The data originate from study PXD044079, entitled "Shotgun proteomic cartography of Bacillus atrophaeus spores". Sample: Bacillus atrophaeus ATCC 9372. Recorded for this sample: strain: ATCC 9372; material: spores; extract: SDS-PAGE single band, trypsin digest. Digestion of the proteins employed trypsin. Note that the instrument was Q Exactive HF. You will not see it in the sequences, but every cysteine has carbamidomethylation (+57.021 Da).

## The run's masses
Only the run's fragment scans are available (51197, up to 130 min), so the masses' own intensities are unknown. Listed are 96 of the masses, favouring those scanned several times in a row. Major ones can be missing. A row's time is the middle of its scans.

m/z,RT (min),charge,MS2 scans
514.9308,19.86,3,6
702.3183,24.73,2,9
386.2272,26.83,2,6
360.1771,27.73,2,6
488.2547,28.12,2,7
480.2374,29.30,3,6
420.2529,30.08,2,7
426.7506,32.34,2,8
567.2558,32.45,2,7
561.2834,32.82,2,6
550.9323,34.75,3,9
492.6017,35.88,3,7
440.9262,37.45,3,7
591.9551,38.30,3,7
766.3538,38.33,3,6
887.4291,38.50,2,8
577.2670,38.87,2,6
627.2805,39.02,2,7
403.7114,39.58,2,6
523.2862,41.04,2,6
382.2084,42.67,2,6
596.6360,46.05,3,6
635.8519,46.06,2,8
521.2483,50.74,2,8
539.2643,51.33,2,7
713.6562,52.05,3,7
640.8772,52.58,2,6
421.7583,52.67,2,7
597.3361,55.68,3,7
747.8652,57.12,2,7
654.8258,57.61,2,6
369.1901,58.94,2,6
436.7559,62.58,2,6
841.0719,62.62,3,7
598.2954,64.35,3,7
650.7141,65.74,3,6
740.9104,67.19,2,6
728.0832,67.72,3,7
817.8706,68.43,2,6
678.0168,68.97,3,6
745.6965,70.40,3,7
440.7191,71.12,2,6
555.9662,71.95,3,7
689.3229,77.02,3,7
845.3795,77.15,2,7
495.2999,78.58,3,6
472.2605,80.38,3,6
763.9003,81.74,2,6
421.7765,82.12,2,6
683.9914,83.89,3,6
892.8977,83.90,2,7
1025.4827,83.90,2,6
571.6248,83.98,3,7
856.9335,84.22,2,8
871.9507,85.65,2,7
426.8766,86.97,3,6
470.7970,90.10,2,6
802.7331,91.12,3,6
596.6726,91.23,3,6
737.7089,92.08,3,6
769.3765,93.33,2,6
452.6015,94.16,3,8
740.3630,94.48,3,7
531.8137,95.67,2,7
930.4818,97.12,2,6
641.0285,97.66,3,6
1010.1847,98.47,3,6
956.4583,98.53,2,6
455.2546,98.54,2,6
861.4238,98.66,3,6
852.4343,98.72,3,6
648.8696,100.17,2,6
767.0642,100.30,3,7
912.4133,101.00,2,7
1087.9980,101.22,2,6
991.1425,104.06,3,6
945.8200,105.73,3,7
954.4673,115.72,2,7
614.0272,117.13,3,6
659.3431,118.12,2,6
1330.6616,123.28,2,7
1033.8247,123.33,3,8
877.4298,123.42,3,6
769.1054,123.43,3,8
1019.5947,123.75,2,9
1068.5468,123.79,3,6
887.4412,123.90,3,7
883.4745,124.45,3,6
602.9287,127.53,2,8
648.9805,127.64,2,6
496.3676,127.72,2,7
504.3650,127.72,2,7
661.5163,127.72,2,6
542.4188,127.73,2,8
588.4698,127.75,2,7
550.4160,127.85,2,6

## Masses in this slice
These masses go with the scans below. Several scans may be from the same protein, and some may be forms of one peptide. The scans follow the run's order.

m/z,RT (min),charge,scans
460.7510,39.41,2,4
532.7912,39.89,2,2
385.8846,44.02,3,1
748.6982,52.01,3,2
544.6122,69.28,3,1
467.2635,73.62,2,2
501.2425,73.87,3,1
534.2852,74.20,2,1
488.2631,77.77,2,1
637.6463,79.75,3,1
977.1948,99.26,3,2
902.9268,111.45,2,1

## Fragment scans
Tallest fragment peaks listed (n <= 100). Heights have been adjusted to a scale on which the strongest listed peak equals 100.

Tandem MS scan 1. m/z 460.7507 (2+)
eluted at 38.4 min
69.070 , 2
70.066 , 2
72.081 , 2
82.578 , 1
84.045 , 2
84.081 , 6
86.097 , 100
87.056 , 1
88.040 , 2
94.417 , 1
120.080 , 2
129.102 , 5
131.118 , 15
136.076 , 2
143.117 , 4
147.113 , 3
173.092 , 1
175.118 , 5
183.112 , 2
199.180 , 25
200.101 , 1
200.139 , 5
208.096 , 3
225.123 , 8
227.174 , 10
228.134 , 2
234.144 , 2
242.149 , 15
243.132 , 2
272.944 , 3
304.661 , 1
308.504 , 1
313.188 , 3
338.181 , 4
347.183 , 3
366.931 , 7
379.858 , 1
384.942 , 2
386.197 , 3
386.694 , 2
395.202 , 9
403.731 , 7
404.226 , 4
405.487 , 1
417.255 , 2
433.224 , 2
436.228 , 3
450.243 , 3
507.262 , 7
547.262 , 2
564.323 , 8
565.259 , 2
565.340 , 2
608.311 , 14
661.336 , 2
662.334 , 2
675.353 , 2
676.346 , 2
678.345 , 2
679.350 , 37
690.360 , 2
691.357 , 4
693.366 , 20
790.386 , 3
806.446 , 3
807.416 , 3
Peak assignments:
175.118 y1 +R
450.243 y4 +GFA
507.262 y5 +G
608.311 y6 +T
304.661 y6^2
679.350 y7 +A
807.416 y8 +Q
242.149 b2 +IQ
313.188 b3 +A
675.353 b7
433.224 y4-NH3
661.336 y7-H2O
662.334 y7-NH3
790.386 y8-NH3
395.202 y8-H2O^2
225.123 b2-NH3
173.092 int AT
200.101 int QA
84.045 imm Q-NH3
86.097 imm L/I
120.080 imm F
Assignment: IQATGGFAR - 99%
Probably co-isolated: LLEFNRK [z=2] - y1 147.113, b2 227.174, y3 417.255, y4 564.323, y5 693.366, y6 806.446

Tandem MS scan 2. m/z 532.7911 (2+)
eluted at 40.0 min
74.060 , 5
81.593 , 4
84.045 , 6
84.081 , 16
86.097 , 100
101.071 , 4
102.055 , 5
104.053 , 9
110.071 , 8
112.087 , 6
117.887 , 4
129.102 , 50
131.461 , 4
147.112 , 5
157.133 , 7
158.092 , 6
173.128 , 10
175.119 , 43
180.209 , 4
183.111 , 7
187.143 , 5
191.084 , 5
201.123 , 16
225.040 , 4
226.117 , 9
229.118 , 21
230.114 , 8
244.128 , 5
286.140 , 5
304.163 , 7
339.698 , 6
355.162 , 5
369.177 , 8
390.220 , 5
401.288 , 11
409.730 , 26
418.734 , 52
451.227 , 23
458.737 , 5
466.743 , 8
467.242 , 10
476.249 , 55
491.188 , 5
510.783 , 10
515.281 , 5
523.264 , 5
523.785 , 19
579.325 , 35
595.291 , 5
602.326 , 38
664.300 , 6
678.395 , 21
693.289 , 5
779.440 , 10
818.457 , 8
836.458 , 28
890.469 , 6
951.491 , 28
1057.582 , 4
Peak assignments:
175.119 y1 +R
304.163 y2 +E
451.227 y3 +F
579.325 y4 +K
678.395 y5 +V
339.698 y5^2
779.440 y6 +T
390.220 y6^2
836.458 y7 +G
418.734 y7^2
951.491 y8 +D
476.249 y8^2
229.118 b2 +ID
286.140 b3 +G
890.469 b8
158.092 y1-NH3
818.457 y7-H2O
409.730 y7-H2O^2
467.242 y8-H2O^2
369.177 b4-H2O
201.123 a2
523.785 precursor-H2O^2
74.060 imm T
84.045 imm E-H2O
84.081 imm K-NH3
86.097 imm L/I
102.055 imm E
112.087 imm R-NH3
Assignment: IDGTVKFER - 99%

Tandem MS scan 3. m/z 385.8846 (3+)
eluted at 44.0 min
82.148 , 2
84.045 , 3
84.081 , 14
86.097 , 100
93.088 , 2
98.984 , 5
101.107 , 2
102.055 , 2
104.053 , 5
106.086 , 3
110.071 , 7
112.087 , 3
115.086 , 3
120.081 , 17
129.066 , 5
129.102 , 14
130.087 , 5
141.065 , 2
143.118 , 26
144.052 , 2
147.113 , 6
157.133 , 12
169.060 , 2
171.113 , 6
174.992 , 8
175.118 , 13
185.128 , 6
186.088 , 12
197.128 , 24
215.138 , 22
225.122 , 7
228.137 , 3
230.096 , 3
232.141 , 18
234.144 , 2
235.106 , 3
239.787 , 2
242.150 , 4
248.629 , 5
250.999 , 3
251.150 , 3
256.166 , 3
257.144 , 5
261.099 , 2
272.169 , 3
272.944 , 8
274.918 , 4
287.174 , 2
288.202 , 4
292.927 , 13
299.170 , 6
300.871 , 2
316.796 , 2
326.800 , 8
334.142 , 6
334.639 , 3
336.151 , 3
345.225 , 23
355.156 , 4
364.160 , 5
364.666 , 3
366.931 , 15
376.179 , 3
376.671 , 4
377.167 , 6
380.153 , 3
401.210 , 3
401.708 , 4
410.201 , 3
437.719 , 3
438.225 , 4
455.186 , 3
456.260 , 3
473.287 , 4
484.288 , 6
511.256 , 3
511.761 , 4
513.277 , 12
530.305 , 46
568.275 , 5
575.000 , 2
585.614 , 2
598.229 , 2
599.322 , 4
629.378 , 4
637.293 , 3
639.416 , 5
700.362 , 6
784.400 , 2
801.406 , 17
Peak assignments:
147.113 y1 +K
234.144 y2 +S
484.288 y4 +HL
599.322 y5 +D
700.362 y6 +T
801.406 y7 +T
401.210 y7^2
185.128 b2 +IA
242.150 b3 +G
129.102 y1-H2O
130.087 y1-NH3
157.133 a2
455.186 int TTDH
84.081 imm K-NH3
86.097 imm L/I
101.107 imm K
110.071 imm H
Assignment: IAGITTDHLSK - 99%

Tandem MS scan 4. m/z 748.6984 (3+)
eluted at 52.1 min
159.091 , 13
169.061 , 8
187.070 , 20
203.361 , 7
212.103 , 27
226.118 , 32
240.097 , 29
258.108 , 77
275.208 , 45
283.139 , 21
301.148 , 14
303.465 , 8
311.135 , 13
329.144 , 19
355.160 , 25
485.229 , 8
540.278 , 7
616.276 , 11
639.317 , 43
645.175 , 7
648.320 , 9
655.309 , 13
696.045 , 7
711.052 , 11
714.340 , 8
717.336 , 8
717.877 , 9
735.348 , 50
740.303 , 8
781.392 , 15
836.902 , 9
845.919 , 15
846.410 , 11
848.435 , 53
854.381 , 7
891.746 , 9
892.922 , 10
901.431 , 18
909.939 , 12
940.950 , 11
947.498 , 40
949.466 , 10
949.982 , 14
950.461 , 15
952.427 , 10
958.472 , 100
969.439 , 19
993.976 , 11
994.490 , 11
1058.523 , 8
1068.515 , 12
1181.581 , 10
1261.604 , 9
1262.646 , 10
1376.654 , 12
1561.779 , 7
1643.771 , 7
Peak assignments:
275.208 y2 +KK
648.320 y5 +EED
735.348 y6 +S
848.435 y7 +I
947.498 y8 +V
1376.654 y11 +DWQ
1561.779 y13 +GK
781.392 y13^2
845.919 y14^2 +E
909.939 y15^2 +Q
958.472 y16^2 +P
993.976 y17^2 +A
187.070 b2 +EG
258.108 b3 +A
329.144 b4 +A
717.336 y6-H2O
1058.523 y9-NH3
836.902 y14-H2O^2
901.431 y15-NH3^2
949.466 y16-H2O^2
169.061 b2-H2O
240.097 b3-H2O
311.135 b4-H2O
301.148 a4
226.118 int PQ
355.160 int PQE
540.278 int PQEGK
159.091 imm W
Assignment: EGAAPQEGKDWQVISEEDKK - 99%

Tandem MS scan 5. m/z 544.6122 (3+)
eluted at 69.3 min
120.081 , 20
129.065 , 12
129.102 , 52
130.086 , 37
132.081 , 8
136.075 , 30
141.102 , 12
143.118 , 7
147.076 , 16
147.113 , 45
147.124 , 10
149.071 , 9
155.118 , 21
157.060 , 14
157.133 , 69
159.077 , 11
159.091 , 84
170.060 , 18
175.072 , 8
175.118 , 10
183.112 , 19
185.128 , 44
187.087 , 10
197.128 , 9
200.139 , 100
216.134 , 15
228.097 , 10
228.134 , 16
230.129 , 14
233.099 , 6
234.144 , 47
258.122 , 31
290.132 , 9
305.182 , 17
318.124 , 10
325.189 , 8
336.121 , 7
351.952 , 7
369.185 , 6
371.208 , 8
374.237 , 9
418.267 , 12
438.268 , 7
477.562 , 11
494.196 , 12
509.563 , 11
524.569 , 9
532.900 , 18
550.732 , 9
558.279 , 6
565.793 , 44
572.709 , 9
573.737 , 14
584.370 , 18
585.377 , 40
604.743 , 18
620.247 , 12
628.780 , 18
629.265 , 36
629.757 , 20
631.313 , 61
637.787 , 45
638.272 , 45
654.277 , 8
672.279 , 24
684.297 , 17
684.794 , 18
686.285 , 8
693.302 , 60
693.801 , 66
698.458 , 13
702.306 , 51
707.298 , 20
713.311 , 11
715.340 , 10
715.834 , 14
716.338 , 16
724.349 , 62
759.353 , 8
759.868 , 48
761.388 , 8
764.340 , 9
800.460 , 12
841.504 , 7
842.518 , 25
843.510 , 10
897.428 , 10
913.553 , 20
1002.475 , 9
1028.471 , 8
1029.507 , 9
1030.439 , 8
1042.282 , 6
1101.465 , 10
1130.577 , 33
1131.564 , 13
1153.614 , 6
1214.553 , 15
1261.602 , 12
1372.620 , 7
Peak assignments:
147.113 y1 +K
234.144 y2 +S
305.182 y3 +A
418.267 y4 +I
800.460 y7 +RPE
1130.577 y10 +TND
565.793 y10^2
1261.602 y11 +M
631.313 y11^2
724.349 y12^2 +W
759.868 y13^2 +A
185.128 b2 +IA
371.208 b3 +W
1214.553 b10
129.102 y1-H2O
130.086 y1-NH3
216.134 y2-H2O
715.340 y12-H2O^2
715.834 y12-NH3^2
157.133 a2
369.185 int DRP
159.091 imm W
716.338 y12-NH3^2 iso1
Assignment: IAWMTNDRPEIASK - 99%

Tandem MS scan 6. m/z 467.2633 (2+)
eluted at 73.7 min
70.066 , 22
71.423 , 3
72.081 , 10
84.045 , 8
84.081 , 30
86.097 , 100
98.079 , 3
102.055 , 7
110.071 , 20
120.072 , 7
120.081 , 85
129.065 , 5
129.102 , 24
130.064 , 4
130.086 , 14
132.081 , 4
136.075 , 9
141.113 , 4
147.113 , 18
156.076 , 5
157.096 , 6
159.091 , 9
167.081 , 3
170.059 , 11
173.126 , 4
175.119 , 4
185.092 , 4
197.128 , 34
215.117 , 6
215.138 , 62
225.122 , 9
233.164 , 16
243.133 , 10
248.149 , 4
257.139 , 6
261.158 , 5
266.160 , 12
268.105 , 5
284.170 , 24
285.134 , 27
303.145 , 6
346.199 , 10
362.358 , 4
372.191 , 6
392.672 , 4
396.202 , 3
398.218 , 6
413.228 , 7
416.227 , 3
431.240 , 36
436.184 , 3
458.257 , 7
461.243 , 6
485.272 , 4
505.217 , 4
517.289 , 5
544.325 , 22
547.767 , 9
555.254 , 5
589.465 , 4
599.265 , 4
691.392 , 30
Peak assignments:
147.113 y1 +K
284.170 y2 +H
431.240 y3 +F
544.325 y4 +I
691.392 y5 +F
346.199 y5^2
243.133 b2 +EL
129.102 y1-H2O
130.086 y1-NH3
266.160 y2-H2O
413.228 y3-H2O
225.122 b2-H2O
372.191 b3-H2O
485.272 b4-H2O
102.055 a1
215.138 a2
458.257 precursor-H2O^2
233.164 int LF-CO
257.139 int FH-CO
261.158 int LF
285.134 int FH
398.218 int IFH
84.045 imm E-H2O
84.081 imm K-NH3
86.097 imm L/I
110.071 imm H
120.081 imm F
Assignment: ELFIFHK - 99%

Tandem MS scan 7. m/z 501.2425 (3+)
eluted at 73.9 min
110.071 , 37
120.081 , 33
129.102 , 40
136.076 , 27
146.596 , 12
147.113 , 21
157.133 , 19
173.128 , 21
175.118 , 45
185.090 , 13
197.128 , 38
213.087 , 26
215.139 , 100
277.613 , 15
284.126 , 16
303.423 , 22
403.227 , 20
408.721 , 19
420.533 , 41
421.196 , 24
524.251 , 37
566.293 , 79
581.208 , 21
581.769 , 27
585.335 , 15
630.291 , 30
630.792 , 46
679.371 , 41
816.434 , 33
Peak assignments:
175.118 y1 +R
403.227 y3 +ID
566.293 y4 +Y
679.371 y5 +L
816.434 y6 +H
408.721 y6^2
524.251 y8^2 +AC
581.769 y9^2 +D
630.291 y10^2 +P
420.533 y10^3
215.139 a2
185.090 int PD-CO
213.087 int PD
581.208 int PDACH
110.071 imm H
136.076 imm Y
630.792 y10^2 iso1
Assignment: ELPDACHLYIDR - 99%

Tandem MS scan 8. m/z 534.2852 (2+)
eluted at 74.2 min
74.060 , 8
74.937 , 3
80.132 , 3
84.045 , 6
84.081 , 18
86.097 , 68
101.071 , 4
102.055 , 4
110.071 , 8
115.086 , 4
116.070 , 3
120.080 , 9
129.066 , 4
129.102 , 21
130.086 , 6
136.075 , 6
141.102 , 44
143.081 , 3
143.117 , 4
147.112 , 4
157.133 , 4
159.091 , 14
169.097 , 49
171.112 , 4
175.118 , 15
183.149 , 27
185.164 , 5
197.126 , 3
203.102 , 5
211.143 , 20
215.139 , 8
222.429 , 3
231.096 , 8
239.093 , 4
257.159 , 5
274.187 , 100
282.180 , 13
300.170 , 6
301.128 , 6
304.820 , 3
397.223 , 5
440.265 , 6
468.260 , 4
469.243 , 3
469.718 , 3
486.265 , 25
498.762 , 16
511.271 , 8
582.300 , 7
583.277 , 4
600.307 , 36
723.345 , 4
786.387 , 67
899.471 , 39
Peak assignments:
175.118 y1 +R
274.187 y2 +V
486.265 y4 +PD
600.307 y5 +N
786.387 y6 +W
899.471 y7 +L
498.762 y8^2 +P
169.097 b2 +AP
282.180 b3 +L
468.260 b4 +W
582.300 b5 +N
257.159 y2-NH3
469.243 y4-NH3
583.277 y5-NH3
141.102 a2
440.265 a4
183.149 int PL-CO
211.143 int PL
300.170 int LW
301.128 int WN
397.223 int PLW
723.345 int PLWNPD
86.097 imm L/I
159.091 imm W
Assignment: APLWNPDVR - 99%

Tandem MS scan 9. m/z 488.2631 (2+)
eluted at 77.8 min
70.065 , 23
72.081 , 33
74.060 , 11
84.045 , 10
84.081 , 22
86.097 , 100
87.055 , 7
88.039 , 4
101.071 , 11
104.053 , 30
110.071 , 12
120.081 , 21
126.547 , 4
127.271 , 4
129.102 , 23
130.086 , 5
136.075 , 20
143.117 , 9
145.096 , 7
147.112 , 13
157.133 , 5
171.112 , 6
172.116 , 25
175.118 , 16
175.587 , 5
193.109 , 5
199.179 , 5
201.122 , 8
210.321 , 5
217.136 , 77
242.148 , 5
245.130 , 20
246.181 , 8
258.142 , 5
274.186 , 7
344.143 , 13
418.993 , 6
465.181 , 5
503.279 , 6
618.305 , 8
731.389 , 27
Peak assignments:
147.112 y1 +K
503.279 y4 +DLQ
618.305 y5 +D
731.389 y6 +L
245.130 b2 +MI
129.102 y1-H2O
130.086 y1-NH3
258.142 y2-NH3
217.136 a2
242.148 int LQ
344.143 int LDD
84.045 imm Q-NH3
84.081 imm K-NH3
86.097 imm L/I
88.039 imm D
101.071 imm Q
104.053 imm M
Assignment: MILDDLQK - 99%

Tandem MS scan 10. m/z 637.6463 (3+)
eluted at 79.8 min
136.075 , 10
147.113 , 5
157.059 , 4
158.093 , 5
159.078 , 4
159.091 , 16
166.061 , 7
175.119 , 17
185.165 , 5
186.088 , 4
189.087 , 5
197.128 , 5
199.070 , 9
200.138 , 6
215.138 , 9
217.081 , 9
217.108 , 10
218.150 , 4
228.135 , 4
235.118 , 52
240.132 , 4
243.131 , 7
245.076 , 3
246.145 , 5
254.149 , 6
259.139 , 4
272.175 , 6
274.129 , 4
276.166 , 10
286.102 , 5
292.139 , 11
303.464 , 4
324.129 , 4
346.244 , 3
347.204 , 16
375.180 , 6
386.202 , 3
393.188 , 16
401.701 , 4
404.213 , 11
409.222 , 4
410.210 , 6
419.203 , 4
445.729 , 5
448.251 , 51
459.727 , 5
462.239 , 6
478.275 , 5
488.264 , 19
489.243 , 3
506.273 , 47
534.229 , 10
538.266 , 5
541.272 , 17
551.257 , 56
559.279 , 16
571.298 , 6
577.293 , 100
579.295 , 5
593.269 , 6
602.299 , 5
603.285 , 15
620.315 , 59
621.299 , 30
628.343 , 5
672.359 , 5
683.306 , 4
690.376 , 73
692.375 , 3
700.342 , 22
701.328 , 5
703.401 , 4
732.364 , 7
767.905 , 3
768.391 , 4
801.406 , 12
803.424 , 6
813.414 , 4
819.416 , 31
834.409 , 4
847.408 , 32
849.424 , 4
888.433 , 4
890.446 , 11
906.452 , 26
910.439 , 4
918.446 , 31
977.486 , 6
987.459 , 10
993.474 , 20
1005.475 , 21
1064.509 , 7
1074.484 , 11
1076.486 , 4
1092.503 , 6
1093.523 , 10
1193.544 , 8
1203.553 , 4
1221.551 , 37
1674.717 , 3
Peak assignments:
175.119 y1 +R
276.166 y2 +T
347.204 y3 +A
448.251 y4 +T
577.293 y5 +E
690.376 y6 +I
819.416 y7 +E
410.210 y7^2
906.452 y8 +S
993.474 y9 +S
1064.509 y10 +A
571.298 b4
700.342 b5 +E
847.408 b6 +F
918.446 b7 +A
459.727 b7^2
1005.475 b8 +S
1092.503 b9 +S
1221.551 b10 +E
158.093 y1-NH3
259.139 y2-NH3
559.279 y5-H2O
672.359 y6-H2O
801.406 y7-H2O
401.701 y7-NH3^2
888.433 y8-H2O
987.459 b8-H2O
272.175 a2
890.446 a7
977.486 a8
159.078 int AS
189.087 int SE-CO
199.070 int SE-H2O
215.138 int EI-CO
217.081 int SE
243.131 int EI
245.076 int DE
159.091 imm W
Assignment: WIRDEFASSEIETATR - 99%

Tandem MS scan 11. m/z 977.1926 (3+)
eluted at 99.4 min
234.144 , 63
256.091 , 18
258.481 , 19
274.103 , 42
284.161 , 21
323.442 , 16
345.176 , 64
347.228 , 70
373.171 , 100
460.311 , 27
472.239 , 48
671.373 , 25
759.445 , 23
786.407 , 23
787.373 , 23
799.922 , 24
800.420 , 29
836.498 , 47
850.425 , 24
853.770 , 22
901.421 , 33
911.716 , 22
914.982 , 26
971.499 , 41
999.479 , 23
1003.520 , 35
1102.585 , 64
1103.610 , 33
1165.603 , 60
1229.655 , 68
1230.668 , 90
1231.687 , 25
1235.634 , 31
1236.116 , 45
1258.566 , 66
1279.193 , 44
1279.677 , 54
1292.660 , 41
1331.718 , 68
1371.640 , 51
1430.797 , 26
Peak assignments: nothing assigned
Assignment: unassigned

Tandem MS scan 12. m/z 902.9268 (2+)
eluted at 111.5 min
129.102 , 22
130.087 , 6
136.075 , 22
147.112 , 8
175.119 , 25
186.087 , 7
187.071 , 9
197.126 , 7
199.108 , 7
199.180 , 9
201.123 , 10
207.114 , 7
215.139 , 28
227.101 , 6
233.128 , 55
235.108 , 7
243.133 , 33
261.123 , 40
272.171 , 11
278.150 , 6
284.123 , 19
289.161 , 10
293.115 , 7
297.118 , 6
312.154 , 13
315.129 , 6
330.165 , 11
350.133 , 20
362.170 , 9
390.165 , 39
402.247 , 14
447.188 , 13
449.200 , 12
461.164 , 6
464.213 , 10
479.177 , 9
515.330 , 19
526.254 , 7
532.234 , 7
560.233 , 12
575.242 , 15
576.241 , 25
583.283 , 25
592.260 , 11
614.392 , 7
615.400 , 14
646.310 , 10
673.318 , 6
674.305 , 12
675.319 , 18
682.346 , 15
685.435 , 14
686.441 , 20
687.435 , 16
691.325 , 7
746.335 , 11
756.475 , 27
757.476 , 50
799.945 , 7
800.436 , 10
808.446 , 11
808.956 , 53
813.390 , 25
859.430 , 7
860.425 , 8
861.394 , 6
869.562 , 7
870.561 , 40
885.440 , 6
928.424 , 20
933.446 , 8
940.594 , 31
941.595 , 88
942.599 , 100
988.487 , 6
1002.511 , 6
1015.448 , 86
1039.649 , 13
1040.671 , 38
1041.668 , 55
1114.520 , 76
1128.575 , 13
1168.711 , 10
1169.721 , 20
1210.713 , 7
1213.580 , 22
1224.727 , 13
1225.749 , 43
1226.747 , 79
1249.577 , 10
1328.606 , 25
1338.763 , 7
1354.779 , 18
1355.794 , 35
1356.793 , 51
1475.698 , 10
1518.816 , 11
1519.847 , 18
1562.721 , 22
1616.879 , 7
Peak assignments:
175.119 y1 +R
526.254 y4 +STY
583.283 y5 +G
682.346 y6 +V
813.390 y7 +M
928.424 y8 +D
1015.448 y9 +S
1114.520 y10 +V
1213.580 y11 +V
1328.606 y12 +D
1475.698 y13 +F
1562.721 y14 +S
243.133 b2 +IE
330.165 b3 +S
592.260 b5 +FD
691.325 b6 +V
312.154 b3-H2O
673.318 b6-H2O
859.430 b8-H2O
215.139 a2
350.133 int SFD
362.170 int FDV
449.200 int SFDV
479.177 int ESFD
136.075 imm Y
Assignment: IESFDVVSDMVGSTYR - 99%

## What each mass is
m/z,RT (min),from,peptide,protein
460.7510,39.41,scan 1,IQATGGFAR,Gluconate kinase (A0ABN3ZFA5)
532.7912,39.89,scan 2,IDGTVKFER,rpmA
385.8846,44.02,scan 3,IAGITTDHLSK,Gluconate kinase (A0ABN3ZFA5)
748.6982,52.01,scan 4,EGAAPQEGKDWQVISEEDKK,DUF177 domain-containing protein (A0ABN3Z984)
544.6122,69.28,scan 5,IAWMTNDRPEIASK,Gluconate kinase (A0ABN3ZFA5)
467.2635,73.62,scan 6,ELFIFHK,DUF177 domain-containing protein (A0ABN3Z984)
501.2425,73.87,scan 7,ELPDACHLYIDR,Ribonuclease (A0ABN3ZCS6)
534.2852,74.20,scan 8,APLWNPDVR,Gluconate kinase (A0ABN3ZFA5)
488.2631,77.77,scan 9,MILDDLQK,Ribonuclease (A0ABN3ZCS6)
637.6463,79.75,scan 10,WIRDEFASSEIETATR,Gluconate kinase (A0ABN3ZFA5)
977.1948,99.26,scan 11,no label,-
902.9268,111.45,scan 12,IESFDVVSDMVGSTYR,Gluconate kinase (A0ABN3ZFA5)

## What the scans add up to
- Scans 1, 3, 5, 8, 10 and 12: 6 peptides of Gluconate kinase (BATR1942_18015, A0ABN3ZFA5). These scans cover residues 137-150, 196-206, 305-320, 354-362, 407-415 and 455-470 of its 513 residues.
- Scans 4 and 6: 2 peptides of DUF177 domain-containing protein (BATR1942_05325, A0ABN3Z984). These scans cover residues 84-90 and 133-152 of its 172 residues.
- Scans 7 and 9: 2 peptides of Ribonuclease (BATR1942_14310, A0ABN3ZCS6). These scans cover residues 1-8 and 75-86 of its 117 residues.